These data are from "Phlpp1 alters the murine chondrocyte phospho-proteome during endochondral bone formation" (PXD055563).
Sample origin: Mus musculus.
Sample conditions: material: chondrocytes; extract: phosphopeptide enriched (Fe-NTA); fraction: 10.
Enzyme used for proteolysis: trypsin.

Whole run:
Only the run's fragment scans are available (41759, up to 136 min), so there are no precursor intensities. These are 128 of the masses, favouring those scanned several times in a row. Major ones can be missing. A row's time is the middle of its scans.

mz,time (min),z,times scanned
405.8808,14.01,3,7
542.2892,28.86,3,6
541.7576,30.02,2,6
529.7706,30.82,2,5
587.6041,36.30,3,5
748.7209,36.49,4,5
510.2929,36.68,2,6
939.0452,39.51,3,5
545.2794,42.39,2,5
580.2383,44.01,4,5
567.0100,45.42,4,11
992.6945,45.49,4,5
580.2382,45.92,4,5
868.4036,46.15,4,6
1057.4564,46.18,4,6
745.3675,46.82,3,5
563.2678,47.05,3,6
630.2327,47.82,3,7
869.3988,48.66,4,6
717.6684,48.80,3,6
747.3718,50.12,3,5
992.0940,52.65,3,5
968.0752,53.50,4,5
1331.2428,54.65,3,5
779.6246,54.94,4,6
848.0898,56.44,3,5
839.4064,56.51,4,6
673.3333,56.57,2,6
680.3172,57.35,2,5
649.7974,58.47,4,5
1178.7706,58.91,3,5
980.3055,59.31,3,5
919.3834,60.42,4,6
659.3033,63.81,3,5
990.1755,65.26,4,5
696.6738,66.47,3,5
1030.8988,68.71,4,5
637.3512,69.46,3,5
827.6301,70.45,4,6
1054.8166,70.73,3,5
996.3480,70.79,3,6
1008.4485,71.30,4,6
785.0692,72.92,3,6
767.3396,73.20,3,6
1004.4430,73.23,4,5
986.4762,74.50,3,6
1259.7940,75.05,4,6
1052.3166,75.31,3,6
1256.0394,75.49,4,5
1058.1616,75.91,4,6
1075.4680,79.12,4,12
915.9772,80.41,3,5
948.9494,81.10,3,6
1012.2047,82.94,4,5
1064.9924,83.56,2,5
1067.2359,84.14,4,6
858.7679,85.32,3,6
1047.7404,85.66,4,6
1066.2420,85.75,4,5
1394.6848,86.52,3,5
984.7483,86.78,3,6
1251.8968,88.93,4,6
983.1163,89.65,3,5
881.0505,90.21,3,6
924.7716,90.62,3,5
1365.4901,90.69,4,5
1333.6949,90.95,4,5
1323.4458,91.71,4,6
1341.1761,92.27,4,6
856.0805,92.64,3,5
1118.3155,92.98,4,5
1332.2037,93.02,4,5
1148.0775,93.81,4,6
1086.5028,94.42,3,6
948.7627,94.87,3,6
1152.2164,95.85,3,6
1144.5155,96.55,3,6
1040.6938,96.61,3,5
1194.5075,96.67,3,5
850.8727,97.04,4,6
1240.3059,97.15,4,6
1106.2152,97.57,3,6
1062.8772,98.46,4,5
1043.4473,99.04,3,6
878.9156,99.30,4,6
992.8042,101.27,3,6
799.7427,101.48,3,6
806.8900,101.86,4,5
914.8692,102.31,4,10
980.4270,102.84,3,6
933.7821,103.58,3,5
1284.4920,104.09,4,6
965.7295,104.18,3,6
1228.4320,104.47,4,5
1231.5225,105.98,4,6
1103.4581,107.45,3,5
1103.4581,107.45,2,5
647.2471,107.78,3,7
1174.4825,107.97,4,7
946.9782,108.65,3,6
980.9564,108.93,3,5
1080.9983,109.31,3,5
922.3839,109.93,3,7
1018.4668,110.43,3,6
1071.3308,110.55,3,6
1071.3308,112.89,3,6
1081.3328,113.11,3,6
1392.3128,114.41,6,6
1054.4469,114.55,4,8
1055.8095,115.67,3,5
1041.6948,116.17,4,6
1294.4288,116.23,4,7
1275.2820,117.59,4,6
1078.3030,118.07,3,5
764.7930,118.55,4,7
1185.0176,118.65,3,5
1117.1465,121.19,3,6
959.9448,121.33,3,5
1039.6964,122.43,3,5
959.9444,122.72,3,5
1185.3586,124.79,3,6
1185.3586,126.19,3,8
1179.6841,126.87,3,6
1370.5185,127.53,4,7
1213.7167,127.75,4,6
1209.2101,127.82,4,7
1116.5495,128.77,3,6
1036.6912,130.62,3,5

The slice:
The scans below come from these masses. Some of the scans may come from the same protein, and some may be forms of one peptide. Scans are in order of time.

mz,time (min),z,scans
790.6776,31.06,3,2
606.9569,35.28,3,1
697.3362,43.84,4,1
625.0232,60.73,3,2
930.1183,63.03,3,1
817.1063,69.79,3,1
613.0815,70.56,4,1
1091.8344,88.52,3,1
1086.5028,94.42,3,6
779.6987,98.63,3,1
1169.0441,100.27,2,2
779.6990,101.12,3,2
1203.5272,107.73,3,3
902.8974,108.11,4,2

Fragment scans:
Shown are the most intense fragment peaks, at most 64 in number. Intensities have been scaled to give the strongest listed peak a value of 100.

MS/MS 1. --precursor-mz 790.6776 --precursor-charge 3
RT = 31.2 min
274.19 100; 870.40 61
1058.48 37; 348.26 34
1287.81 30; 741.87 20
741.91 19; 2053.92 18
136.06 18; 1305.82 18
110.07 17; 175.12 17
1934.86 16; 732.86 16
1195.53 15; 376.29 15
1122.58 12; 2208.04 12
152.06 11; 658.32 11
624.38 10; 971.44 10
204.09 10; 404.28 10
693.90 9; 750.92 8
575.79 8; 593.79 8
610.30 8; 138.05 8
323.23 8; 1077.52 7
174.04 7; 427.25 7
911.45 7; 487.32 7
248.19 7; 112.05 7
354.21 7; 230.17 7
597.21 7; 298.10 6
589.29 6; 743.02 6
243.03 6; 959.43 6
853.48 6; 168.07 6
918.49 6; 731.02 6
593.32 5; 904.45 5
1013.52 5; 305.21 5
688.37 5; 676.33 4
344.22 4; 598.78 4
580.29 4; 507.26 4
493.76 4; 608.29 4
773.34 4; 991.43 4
Leading candidate: (tmtpro)-VM(ox)HTQC(cam)HSTPDS(ph)AEDVR
Chance of being right: 90%
Also possible: (tmtpro)-VM(ox)HTQC(cam)HST(ph)PDSAEDVR (10%)
Source protein: Alpha-2-HS-glycoprotein (Ahsg, P29699)
Annotated peaks for the leading candidate:
- y2, 274.19
- y8-98, 870.40
- y10-98, 1058.48
- imm H, 110.07
- y1, 175.12
- y11-98, 1195.53
- a1, 376.29
- y6-98, 658.32
- b3-64, 624.38
- y9-98, 971.44
- b1, 404.28
- b6, 1077.52
- b2-64, 487.32
- internal C(cam)H, 298.10
- y5, 589.29
- b5-64, 853.48
- b6-64, 1013.52
- cleaved tag, 305.21
- b3, 688.37
- y7-98, 773.34

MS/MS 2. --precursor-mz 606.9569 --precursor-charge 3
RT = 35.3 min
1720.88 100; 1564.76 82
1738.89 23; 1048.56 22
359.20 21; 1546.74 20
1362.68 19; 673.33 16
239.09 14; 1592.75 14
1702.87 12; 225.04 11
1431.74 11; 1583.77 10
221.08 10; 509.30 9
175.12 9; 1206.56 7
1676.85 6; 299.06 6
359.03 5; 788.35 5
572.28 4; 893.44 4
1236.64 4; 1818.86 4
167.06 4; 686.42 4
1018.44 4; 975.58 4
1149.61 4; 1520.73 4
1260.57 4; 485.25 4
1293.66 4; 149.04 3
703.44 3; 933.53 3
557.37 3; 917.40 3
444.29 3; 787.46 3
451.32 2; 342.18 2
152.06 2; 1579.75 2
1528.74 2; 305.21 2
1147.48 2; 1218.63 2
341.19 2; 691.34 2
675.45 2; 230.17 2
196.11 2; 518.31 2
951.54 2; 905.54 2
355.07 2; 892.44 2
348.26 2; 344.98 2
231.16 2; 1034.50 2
Leading candidate: (tmtpro)-RLETEDTSGS(ph)PSR
Chance of being right: 99%
Source protein: Lamin-B2 (Lmnb2, P21619)
Annotated peaks:
- b6, 1048.56
- y3, 359.20
- b10-98, 1362.68
- y7-98, 673.33
- y1, 175.12
- y8-98, 788.35
- y6-98, 572.28
- b8, 1236.64
- prec, 1818.86
- b3-17, 686.42
- y10-98, 1018.44
- b7, 1149.61
- y12-98, 1260.57
- y5-98, 485.25
- b9, 1293.66
- b3, 703.44
- b5, 933.53
- b2-17, 557.37
- y9-98, 917.40
- b4-17, 787.46
- y3-17, 342.18
- cleaved tag, 305.21
- y11-98, 1147.48
- b8-18, 1218.63
- y3-18, 341.19
- a3, 675.45
- a5, 905.54
- b1^2, 231.16

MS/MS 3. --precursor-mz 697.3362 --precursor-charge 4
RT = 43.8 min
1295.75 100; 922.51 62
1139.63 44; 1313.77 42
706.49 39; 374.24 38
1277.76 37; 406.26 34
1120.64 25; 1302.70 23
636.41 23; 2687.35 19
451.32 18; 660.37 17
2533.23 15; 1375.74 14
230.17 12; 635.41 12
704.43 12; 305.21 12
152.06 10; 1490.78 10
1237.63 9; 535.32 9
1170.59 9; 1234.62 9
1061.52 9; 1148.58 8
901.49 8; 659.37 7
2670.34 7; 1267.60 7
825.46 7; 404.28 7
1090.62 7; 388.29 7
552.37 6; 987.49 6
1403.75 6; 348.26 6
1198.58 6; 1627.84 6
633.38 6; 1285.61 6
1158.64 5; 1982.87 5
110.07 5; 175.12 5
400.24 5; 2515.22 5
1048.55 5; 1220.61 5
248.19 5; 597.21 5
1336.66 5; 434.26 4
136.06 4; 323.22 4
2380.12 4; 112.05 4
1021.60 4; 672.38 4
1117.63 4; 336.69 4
Leading candidate: (tmtpro)-VMHTQC(cam)HSTPDS(ph)AEDVRK(tmtpro)
Chance of being right: 95%
Source protein: Alpha-2-HS-glycoprotein (Ahsg, P29699)
Annotated peaks:
- y3, 706.49
- y9-98, 1302.70
- y1, 451.32
- cleaved tag, 305.21
- y11-98, 1490.78
- b2, 535.32
- y7-18, 1170.59
- b6, 1061.52
- b5, 901.49
- b8-18, 1267.60
- b1, 404.28
- y7-98, 1090.62
- y10-98, 1403.75
- b7, 1198.58
- y12-98, 1627.84
- b8, 1285.61
- b15-98, 1982.87
- imm H, 110.07
- y6, 1021.60
- b3, 672.38
- b3^2, 336.69

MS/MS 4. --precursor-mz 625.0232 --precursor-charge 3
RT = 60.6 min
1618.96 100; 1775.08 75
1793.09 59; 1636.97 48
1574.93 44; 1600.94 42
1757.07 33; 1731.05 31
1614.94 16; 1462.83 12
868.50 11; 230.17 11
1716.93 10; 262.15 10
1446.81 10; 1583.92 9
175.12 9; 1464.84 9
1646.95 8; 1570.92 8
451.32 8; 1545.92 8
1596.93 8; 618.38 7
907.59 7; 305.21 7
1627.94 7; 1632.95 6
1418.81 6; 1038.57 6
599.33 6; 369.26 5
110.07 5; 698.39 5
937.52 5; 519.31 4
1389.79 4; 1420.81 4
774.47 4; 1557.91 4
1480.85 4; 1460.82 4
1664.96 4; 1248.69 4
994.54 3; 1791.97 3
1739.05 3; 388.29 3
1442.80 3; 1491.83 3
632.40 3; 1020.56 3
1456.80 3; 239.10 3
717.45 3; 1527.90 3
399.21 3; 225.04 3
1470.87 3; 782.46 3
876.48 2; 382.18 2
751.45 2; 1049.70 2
Leading candidate: (tmtpro)-K(tmtpro)TS(ph)GLVSLHSR
Chance of being right: 95%
Also possible: (tmtpro)-K(tmtpro)T(ph)SGLVSLHSR (5%)
Source protein: cGMP-dependent protein kinase 2 (Prkg2, Q61410)
Annotated peaks for the leading candidate:
- y8, 868.50
- y2, 262.15
- y1, 175.12
- b3-98, 907.59
- cleaved tag, 305.21
- y10-98, 1038.57
- y5, 599.33
- b1^2, 369.26
- imm H, 110.07
- y6, 698.39
- y9-98, 937.52
- b7-98^2, 632.40
- y3, 399.21
- y3-17, 382.18

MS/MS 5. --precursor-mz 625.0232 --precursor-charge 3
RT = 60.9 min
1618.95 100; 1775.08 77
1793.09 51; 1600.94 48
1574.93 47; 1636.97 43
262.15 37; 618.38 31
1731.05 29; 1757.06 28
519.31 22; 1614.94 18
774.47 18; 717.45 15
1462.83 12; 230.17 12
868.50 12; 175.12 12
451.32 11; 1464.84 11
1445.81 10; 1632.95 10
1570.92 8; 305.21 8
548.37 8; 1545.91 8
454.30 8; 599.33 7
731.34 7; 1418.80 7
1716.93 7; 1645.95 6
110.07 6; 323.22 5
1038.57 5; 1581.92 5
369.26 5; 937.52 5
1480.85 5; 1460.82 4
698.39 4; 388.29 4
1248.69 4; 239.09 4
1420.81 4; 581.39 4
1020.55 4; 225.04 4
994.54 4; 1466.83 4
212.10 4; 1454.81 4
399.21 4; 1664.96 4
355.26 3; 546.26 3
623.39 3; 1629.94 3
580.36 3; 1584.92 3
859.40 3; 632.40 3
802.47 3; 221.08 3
Same precursor as scan 4 and at about the same time. Shared peaks include that scan's b1^2, y1, y2, y3, y5, y6 and y8.
Leading candidate: (tmtpro)-K(tmtpro)TS(ph)GLVSLHSR
Chance of being right: 95%
Also possible: (tmtpro)-K(tmtpro)T(ph)SGLVSLHSR (5%)
Source protein: cGMP-dependent protein kinase 2 (Prkg2, Q61410)
Annotated peaks for the leading candidate:
- y2, 262.15
- y8, 868.50
- y1, 175.12
- cleaved tag, 305.21
- b3-98^2, 454.30
- y5, 599.33
- imm H, 110.07
- y10-98, 1038.57
- b1^2, 369.26
- y9-98, 937.52
- y6, 698.39
- y3, 399.21
- b7-98^2, 632.40

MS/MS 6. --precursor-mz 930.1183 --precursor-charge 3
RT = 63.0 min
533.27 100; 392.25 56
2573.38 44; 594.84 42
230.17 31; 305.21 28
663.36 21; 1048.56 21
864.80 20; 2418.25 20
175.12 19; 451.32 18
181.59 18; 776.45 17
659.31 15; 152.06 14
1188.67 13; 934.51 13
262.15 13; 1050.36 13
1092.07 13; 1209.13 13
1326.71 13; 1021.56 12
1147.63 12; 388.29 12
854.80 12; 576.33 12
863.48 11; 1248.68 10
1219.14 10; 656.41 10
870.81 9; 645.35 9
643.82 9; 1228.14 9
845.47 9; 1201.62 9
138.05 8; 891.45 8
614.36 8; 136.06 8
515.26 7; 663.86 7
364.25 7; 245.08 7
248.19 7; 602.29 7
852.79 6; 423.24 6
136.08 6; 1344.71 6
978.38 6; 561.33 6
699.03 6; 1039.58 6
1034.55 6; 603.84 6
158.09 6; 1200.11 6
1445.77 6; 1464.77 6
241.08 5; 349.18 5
Leading candidate: (tmtpro)-SPSSLSANVTSS(ph)PK(tmtpro)GS(ph)PSSSR
Chance of being right: 90%
Source protein: Ubiquitin carboxyl-terminal hydrolase 32 (Usp32, F8VPZ3)
Annotated peaks:
- y5, 533.27
- b1, 392.25
- y9-98^2, 594.84
- cleaved tag, 305.21
- b4, 663.36
- b8, 1048.56
- y1, 175.12
- b5, 776.45
- y7-98, 659.31
- y9-98, 1188.67
- b7, 934.51
- y2, 262.15
- b9, 1147.63
- b3, 576.33
- b6, 863.48
- b10, 1248.68
- b4-18, 645.35
- y9^2, 643.82
- b6-18, 845.47
- y5-18, 515.26
- a1, 364.25
- y6-98, 602.29
- y1-17, 158.09
- y3, 349.18

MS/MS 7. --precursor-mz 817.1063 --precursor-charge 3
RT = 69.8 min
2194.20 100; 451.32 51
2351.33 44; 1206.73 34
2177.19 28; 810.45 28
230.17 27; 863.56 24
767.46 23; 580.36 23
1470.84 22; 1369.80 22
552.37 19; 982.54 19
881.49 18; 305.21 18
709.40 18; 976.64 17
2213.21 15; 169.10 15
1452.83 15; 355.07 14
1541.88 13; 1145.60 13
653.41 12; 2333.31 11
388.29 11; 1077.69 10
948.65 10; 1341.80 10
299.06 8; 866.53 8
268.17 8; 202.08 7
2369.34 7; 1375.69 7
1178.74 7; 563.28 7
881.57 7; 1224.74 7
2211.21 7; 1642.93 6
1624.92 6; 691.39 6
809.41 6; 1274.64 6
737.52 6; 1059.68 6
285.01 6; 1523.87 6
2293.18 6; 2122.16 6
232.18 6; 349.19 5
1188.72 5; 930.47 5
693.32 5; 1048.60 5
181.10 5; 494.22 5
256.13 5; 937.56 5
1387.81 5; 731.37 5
Leading candidate: (tmtpro)-K(tmtpro)GS(ph)ITEYTATEEK(tmtpro)
Chance of being right: 60%
Also possible: (tmtpro)-K(tmtpro)GSIT(ph)EYTATEEK(tmtpro) (40%)
Source protein: BCL2/adenovirus E1B 19 kDa protein-interacting protein 2 (Bnip2, O54940)
Annotated peaks for the leading candidate:
- y1, 451.32
- b6-98, 1206.73
- y4, 810.45
- b3-98, 863.56
- y2, 580.36
- b8-98, 1470.84
- b7-98, 1369.80
- y6, 982.54
- y5, 881.49
- cleaved tag, 305.21
- y3, 709.40
- b4-98, 976.64
- b9-98, 1541.88
- y7, 1145.60
- b5-98, 1077.69
- y9, 1375.69
- b10-98, 1642.93
- y3-18, 691.39
- y8, 1274.64
- b1, 737.52

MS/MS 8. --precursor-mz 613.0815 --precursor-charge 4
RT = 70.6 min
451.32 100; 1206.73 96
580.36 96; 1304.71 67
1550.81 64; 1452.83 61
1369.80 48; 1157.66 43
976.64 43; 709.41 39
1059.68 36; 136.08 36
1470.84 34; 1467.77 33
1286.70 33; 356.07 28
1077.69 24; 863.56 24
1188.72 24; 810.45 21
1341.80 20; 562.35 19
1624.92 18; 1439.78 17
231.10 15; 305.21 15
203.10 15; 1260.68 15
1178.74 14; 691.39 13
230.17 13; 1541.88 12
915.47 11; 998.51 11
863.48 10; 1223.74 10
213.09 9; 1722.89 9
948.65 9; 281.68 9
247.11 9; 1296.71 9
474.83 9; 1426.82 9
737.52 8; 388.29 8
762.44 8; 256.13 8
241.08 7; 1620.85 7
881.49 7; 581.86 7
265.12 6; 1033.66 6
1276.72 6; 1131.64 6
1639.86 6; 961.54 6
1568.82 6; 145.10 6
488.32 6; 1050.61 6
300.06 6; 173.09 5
Leading candidate: (tmtpro)-K(tmtpro)GS(ph)ITEYTATEEK(tmtpro)
Chance of being right: 99%
Source protein: BCL2/adenovirus E1B 19 kDa protein-interacting protein 2 (Bnip2, O54940)
Annotated peaks:
- y1, 451.32
- b6-98, 1206.73
- y2, 580.36
- b6, 1304.71
- b8-18, 1550.81
- b7-98, 1369.80
- b5-18, 1157.66
- b4-98, 976.64
- y3, 709.41
- imm Y, 136.08
- b8-98, 1470.84
- b7, 1467.77
- b6-18, 1286.70
- b5-98, 1077.69
- b3-98, 863.56
- y4, 810.45
- y2-18, 562.35
- a7, 1439.78
- internal TE, 231.10
- cleaved tag, 305.21
- internal TE-28, 203.10
- y3-18, 691.39
- b9-98, 1541.88
- y5-18, 863.48
- internal TE-18, 213.09
- b10-18, 1722.89
- y2-18^2, 281.68
- internal YT-18, 247.11
- b1, 737.52
- y5, 881.49
- internal YT, 265.12
- a6, 1276.72
- b9, 1639.86
- b3, 961.54
- b8, 1568.82
- internal TA-28, 145.10
- internal TA, 173.09

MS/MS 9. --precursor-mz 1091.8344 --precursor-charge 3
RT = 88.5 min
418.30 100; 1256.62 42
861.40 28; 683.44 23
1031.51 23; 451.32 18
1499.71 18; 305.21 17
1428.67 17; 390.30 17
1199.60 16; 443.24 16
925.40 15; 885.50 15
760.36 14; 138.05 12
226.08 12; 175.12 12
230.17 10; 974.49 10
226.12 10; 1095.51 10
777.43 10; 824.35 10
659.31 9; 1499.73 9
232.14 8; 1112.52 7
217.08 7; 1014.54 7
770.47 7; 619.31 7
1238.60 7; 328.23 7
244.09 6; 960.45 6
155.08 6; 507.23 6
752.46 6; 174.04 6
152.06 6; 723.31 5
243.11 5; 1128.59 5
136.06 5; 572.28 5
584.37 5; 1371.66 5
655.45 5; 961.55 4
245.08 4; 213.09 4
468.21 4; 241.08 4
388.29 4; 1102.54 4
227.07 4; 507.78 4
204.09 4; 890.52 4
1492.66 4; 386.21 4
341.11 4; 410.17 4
Leading candidate: (tmtpro)-LPS(ph)VSDENENQLAGDGPAGLTTSEGAM(ox)GR
Chance of being right: 85%
Also possible: (tmtpro)-LPSVS(ph)DENENQLAGDGPAGLTTSEGAM(ox)GR (15%)
Source protein: Consortin (Cnst, Q8CBC4)
Annotated peaks for the leading candidate:
- b1, 418.30
- y14-64, 1256.62
- y9-64, 861.40
- b4-98, 683.44
- y11-64, 1031.51
- y17-64, 1499.71
- cleaved tag, 305.21
- y16-64, 1428.67
- a1, 390.30
- y13-64, 1199.60
- y5-64, 443.24
- y9, 925.40
- b6-98, 885.50
- y8-64, 760.36
- y1, 175.12
- y10-64, 974.49
- internal GPA, 226.12
- y11, 1095.51
- y8, 824.35
- y7-64, 659.31
- b11-98, 1499.73
- y2, 232.14
- b7, 1112.52
- b7-98, 1014.54
- b5-98, 770.47
- internal AGD, 244.09
- y5, 507.23
- y7, 723.31
- b8-98, 1128.59
- y6-64, 572.28
- b3-98, 584.37
- y15-64, 1371.66
- y12-64, 1102.54
- y16, 1492.66
- y4-64, 386.21

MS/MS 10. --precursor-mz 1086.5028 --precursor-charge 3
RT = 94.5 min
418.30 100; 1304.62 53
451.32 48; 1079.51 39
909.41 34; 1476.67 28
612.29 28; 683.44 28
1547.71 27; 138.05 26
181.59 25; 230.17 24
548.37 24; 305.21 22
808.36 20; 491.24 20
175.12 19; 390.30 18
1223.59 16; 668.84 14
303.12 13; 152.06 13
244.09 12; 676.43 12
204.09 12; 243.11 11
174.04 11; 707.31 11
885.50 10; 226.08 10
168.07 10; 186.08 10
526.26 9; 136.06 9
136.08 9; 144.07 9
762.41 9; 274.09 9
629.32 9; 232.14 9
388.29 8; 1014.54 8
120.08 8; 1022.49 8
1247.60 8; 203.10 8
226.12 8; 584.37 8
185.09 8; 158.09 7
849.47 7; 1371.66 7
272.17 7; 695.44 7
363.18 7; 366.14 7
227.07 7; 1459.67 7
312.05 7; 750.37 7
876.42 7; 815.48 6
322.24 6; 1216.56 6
Against scan 9, this peptide measures about 15.99 Da lighter. Shared peaks include that scan's b1, y1 and y2. Moved by the same mass: that scan's y5 to 491.24, y7 to 707.31, y8 to 808.36, y9 to 909.41, y11 to 1079.51.
Leading candidate: (tmtpro)-LPS(ph)VSDENENQLAGDGPAGLTTSEGAMGR
Chance of being right: 75%
Also possible: (tmtpro)-LPSVS(ph)DENENQLAGDGPAGLTTSEGAMGR (20%)
Source protein: Consortin (Cnst, Q8CBC4)
Annotated peaks for the leading candidate:
- b1, 418.30
- y14, 1304.62
- y11, 1079.51
- y9, 909.41
- y16, 1476.67
- b4-98, 683.44
- y17, 1547.71
- cleaved tag, 305.21
- y8, 808.36
- y5, 491.24
- y1, 175.12
- a1, 390.30
- internal EN, 244.09
- internal NQ, 243.11
- y7, 707.31
- b6-98, 885.50
- internal EN-18, 226.08
- y2, 232.14
- b7-98, 1014.54
- y10, 1022.49
- y13, 1247.60
- internal TT, 203.10
- internal GPA, 226.12
- b3-98, 584.37
- internal TT-18, 185.09
- y1-17, 158.09
- b10-98, 1371.66
- y3, 363.18

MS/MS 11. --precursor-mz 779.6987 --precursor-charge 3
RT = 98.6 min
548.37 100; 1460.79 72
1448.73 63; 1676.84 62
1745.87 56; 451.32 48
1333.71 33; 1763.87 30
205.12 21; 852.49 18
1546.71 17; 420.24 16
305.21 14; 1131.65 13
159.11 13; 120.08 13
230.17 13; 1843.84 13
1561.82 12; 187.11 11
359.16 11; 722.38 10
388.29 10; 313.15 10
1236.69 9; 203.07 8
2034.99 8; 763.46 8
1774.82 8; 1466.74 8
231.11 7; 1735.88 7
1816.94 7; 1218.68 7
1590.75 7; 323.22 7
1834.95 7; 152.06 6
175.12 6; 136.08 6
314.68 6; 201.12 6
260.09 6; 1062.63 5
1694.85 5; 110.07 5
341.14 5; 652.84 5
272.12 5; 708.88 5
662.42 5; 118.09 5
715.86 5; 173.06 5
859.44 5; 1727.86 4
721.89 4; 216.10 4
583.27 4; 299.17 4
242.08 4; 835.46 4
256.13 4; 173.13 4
Leading candidate: (tmtpro)-DLYRPLS(ph)SDDLDSVGDSV
Chance of being right: 60%
Also possible: (tmtpro)-DLYRPLSS(ph)DDLDSVGDSV (35%)
Source protein: Isoform 2 of Serine/threonine-protein kinase DCLK1 (Dclk1, Q9JLM8-2)
Annotated peaks for the leading candidate:
- b10-98, 1448.73
- b12-98, 1676.84
- b9-98, 1333.71
- b13-98, 1763.87
- y2, 205.12
- b4, 852.49
- b10, 1546.71
- b1, 420.24
- cleaved tag, 305.21
- b7-98, 1131.65
- b13-18, 1843.84
- b11-98, 1561.82
- y2-18, 187.11
- y4-18, 359.16
- b16-98, 2034.99
- b12, 1774.82
- b8-98, 1218.68
- imm Y, 136.08
- internal GDS, 260.09
- b6, 1062.63
- internal VGD, 272.12
- y1, 118.09
- internal GDS-18, 242.08
- b4-17, 835.46

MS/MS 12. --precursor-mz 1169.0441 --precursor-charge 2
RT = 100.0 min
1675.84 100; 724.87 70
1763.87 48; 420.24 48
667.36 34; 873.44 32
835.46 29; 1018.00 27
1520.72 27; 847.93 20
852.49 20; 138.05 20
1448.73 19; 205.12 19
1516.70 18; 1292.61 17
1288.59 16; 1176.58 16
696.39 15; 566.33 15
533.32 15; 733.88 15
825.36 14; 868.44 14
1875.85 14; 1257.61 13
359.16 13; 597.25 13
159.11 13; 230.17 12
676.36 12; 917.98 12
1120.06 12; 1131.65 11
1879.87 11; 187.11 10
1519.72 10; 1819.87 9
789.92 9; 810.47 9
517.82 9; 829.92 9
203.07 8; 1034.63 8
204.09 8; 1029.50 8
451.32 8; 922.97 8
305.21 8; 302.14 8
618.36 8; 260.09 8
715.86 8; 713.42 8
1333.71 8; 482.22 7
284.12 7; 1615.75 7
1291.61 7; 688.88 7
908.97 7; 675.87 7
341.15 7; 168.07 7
Leading candidate: (tmtpro)-DLYRPLS(ph)SDDLDSVGDSV
Chance of being right: 90%
Also possible: (tmtpro)-DLYRPLSSDDLDS(ph)VGDSV (5%)
Source protein: Isoform 2 of Serine/threonine-protein kinase DCLK1 (Dclk1, Q9JLM8-2)
Annotated peaks for the leading candidate:
- b10-98^2, 724.87
- b13-98, 1763.87
- b1, 420.24
- b9-98^2, 667.36
- b4-17, 835.46
- b16-98^2, 1018.00
- b4, 852.49
- b10-98, 1448.73
- y2, 205.12
- b3, 696.39
- b2, 533.32
- y4-18, 359.16
- prec-98^2, 1120.06
- b7-98, 1131.65
- y2-18, 187.11
- y17-98, 1819.87
- internal SD, 203.07
- cleaved tag, 305.21
- y3-18, 302.14
- internal GDS, 260.09
- b9-98, 1333.71

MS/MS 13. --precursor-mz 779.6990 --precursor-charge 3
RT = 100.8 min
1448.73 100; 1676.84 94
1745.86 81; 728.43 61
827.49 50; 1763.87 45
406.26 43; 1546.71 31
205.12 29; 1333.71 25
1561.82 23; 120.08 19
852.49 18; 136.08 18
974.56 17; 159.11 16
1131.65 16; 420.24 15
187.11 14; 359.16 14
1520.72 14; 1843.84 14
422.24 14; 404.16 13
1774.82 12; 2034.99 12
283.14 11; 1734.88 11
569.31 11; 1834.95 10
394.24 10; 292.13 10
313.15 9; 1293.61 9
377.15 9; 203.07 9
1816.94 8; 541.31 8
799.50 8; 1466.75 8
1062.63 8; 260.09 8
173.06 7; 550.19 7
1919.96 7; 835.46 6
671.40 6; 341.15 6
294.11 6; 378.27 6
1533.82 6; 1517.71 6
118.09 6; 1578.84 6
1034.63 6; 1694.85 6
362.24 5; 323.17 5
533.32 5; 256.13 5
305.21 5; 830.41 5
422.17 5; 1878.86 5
Same neutral mass as scan 12, in a different charge state. The peaks in common include scan 12's b1, b2, b4 and y2.
Leading candidate: (tmtpro)-DLYRPLS(ph)SDDLDSVGDSV
Chance of being right: 60%
Also possible: (tmtpro)-DLYRPLSS(ph)DDLDSVGDSV (40%)
Source protein: Isoform 2 of Serine/threonine-protein kinase DCLK1 (Dclk1, Q9JLM8-2)
Annotated peaks for the leading candidate:
- b10-98, 1448.73
- b12-98, 1676.84
- b13-98, 1763.87
- b10, 1546.71
- y2, 205.12
- b9-98, 1333.71
- b11-98, 1561.82
- b4, 852.49
- imm Y, 136.08
- b7-98, 1131.65
- b1, 420.24
- y2-18, 187.11
- y4-18, 359.16
- b13-18, 1843.84
- b12, 1774.82
- b16-98, 2034.99
- internal SD, 203.07
- b6, 1062.63
- internal GDS, 260.09
- internal GD, 173.06
- b15-98, 1919.96
- b4-17, 835.46
- y1, 118.09
- a6, 1034.63
- b2, 533.32
- cleaved tag, 305.21

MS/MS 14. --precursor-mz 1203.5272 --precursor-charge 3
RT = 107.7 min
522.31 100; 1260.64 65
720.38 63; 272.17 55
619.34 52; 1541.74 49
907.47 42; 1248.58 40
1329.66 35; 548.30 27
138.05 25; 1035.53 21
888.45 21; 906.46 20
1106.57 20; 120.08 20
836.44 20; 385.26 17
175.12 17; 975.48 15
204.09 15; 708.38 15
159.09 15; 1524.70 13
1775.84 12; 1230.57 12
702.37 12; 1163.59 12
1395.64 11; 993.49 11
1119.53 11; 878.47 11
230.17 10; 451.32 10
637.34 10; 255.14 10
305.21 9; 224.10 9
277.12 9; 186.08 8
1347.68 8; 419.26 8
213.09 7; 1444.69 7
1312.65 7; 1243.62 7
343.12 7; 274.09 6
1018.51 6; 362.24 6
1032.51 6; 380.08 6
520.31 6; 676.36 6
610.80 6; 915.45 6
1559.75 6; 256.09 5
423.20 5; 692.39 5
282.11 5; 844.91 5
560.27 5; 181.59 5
Leading candidate: (tmtpro)-GGEATWSGS(ph)EFEISFPDS(ph)PGAQAQADHLPR
Chance of being right: 95%
Source protein: Golgi reassembly-stacking protein 1 (Gorasp1, Q91X51)
Annotated peaks:
- y4, 522.31
- y12, 1260.64
- b5, 720.38
- y2, 272.17
- b4, 619.34
- y15-98, 1541.74
- y8, 907.47
- b10-98, 1248.58
- y13-98, 1329.66
- b3, 548.30
- y9, 1035.53
- b6-18, 888.45
- b6, 906.46
- y10, 1106.57
- imm F, 120.08
- y7, 836.44
- y3, 385.26
- y1, 175.12
- b7-18, 975.48
- y6, 708.38
- imm W, 159.09
- b12-98, 1524.70
- y17-98, 1775.84
- b5-18, 702.37
- y11, 1163.59
- b11-98, 1395.64
- b7, 993.49
- b9-98, 1119.53
- a6, 878.47
- y5, 637.34
- y2-17, 255.14
- cleaved tag, 305.21
- internal EF, 277.12
- b2, 419.26
- internal PD, 213.09
- y14-98, 1444.69
- y12-17, 1243.62
- y9-17, 1018.51
- b1, 362.24
- b8-18, 1032.51
- internal PDS(ph), 380.08
- a3, 520.31
- a5, 692.39
- y16-98^2, 844.91

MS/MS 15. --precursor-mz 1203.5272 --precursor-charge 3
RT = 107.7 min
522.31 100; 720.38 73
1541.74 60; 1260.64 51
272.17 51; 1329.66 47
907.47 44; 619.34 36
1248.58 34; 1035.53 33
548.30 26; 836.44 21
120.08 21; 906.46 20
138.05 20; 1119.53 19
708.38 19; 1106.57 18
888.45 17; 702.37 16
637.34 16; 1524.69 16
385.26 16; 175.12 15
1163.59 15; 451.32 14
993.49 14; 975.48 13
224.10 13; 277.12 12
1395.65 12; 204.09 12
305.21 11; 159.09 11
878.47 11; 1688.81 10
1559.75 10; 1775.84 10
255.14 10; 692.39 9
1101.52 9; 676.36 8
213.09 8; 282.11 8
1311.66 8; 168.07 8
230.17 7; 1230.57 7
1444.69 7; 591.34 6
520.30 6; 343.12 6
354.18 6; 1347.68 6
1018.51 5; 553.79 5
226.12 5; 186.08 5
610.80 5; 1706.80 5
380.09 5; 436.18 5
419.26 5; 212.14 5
Same precursor as scan 14 and at about the same time. Shared peaks include that scan's y5, y6, y7, y8, y9, y10, y11 and y12.
Leading candidate: (tmtpro)-GGEATWSGS(ph)EFEISFPDS(ph)PGAQAQADHLPR
Chance of being right: 95%
Source protein: Golgi reassembly-stacking protein 1 (Gorasp1, Q91X51)
Annotated peaks:
- y4, 522.31
- b5, 720.38
- y15-98, 1541.74
- y12, 1260.64
- y2, 272.17
- y13-98, 1329.66
- y8, 907.47
- b4, 619.34
- b10-98, 1248.58
- y9, 1035.53
- b3, 548.30
- y7, 836.44
- imm F, 120.08
- b6, 906.46
- b9-98, 1119.53
- y6, 708.38
- y10, 1106.57
- b6-18, 888.45
- b5-18, 702.37
- y5, 637.34
- b12-98, 1524.69
- y3, 385.26
- y1, 175.12
- y11, 1163.59
- b7, 993.49
- b7-18, 975.48
- internal EF, 277.12
- b11-98, 1395.65
- cleaved tag, 305.21
- imm W, 159.09
- a6, 878.47
- y16-98, 1688.81
- y17-98, 1775.84
- y2-17, 255.14
- a5, 692.39
- internal PD, 213.09
- y14-98, 1444.69
- a4, 591.34
- a3, 520.30
- internal PGAQ, 354.18
- y9-17, 1018.51
- y10^2, 553.79
- internal PGA, 226.12
- internal PDS(ph), 380.09
- b2, 419.26

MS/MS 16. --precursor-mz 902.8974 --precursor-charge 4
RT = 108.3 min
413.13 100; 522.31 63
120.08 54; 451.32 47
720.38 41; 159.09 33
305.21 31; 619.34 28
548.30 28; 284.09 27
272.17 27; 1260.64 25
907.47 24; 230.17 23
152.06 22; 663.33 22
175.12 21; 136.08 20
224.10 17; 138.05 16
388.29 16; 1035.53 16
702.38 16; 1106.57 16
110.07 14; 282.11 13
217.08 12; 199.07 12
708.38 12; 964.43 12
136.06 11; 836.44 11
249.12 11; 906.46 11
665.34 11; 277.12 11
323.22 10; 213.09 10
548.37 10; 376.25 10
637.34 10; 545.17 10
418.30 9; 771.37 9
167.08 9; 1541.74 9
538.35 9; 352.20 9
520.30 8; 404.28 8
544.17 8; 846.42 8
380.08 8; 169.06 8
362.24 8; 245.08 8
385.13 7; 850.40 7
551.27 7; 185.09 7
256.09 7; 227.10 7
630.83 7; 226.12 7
Leading candidate: (tmtpro)-GGEATWS(ph)GSEFEISFPDS(ph)PGAQAQADHLPR
Chance of being right: 45%
Also possible: (tmtpro)-GGEATWSGS(ph)EFEISFPDS(ph)PGAQAQADHLPR (30%); (tmtpro)-GGEATWSGSEFEIS(ph)FPDS(ph)PGAQAQADHLPR (25%)
Source protein: Golgi reassembly-stacking protein 1 (Gorasp1, Q91X51)
Annotated peaks for the leading candidate:
- y4, 522.31
- imm F, 120.08
- b5, 720.38
- imm W, 159.09
- cleaved tag, 305.21
- b4, 619.34
- b3, 548.30
- y2, 272.17
- y12, 1260.64
- y8, 907.47
- y1, 175.12
- y9, 1035.53
- b5-18, 702.38
- y10, 1106.57
- imm H, 110.07
- internal SE, 217.08
- internal SE-18, 199.07
- y6, 708.38
- y7, 836.44
- internal EF-28, 249.12
- b6, 906.46
- y13-98^2, 665.34
- internal EF, 277.12
- internal PD, 213.09
- y5, 637.34
- y15-98^2, 771.37
- y15-98, 1541.74
- a3, 520.30
- internal PDS(ph), 380.08
- b1, 362.24
- internal PD-28, 185.09
- y12^2, 630.83
- internal PGA, 226.12

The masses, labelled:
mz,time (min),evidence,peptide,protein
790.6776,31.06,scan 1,(tmtpro)-VM(ox)HTQC(cam)HSTPDS(ph)AEDVR (site uncertain),Ahsg
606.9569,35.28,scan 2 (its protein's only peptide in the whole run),(tmtpro)-RLETEDTSGS(ph)PSR,Lmnb2 (rests on one peptide)
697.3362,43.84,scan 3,(tmtpro)-VMHTQC(cam)HSTPDS(ph)AEDVRK(tmtpro),Ahsg
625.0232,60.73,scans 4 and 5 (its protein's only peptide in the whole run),(tmtpro)-K(tmtpro)TS(ph)GLVSLHSR (site uncertain),Prkg2 (rests on one peptide)
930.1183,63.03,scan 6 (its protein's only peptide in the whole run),(tmtpro)-SPSSLSANVTSS(ph)PK(tmtpro)GS(ph)PSSSR,Usp32 (rests on one peptide)
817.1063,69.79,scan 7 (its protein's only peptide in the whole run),(tmtpro)-K(tmtpro)GS(ph)ITEYTATEEK(tmtpro) (site uncertain),Bnip2 (rests on one peptide)
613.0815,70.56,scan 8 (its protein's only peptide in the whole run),(tmtpro)-K(tmtpro)GS(ph)ITEYTATEEK(tmtpro),Bnip2 (rests on one peptide)
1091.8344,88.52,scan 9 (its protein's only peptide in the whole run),(tmtpro)-LPS(ph)VSDENENQLAGDGPAGLTTSEGAM(ox)GR (site uncertain),Cnst (rests on one peptide)
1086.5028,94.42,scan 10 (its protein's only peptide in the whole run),(tmtpro)-LPS(ph)VSDENENQLAGDGPAGLTTSEGAMGR (site uncertain),Cnst (rests on one peptide)
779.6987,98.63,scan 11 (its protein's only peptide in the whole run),(tmtpro)-DLYRPLS(ph)SDDLDSVGDSV (site uncertain),Dclk1 (rests on one peptide)
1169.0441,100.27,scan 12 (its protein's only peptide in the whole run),(tmtpro)-DLYRPLS(ph)SDDLDSVGDSV (site uncertain),Dclk1 (rests on one peptide)
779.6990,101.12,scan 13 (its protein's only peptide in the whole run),(tmtpro)-DLYRPLS(ph)SDDLDSVGDSV (site uncertain),Dclk1 (rests on one peptide)
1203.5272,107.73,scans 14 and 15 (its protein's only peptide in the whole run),(tmtpro)-GGEATWSGS(ph)EFEISFPDS(ph)PGAQAQADHLPR,Gorasp1 (rests on one peptide)
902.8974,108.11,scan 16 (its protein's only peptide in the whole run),(tmtpro)-GGEATWS(ph)GSEFEISFPDS(ph)PGAQAQADHLPR (site uncertain),Gorasp1 (rests on one peptide)

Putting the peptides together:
- Scans 1 and 3: 2 peptides of Alpha-2-HS-glycoprotein (Ahsg, P29699). These scans cover residues 127-144 of its 345 residues.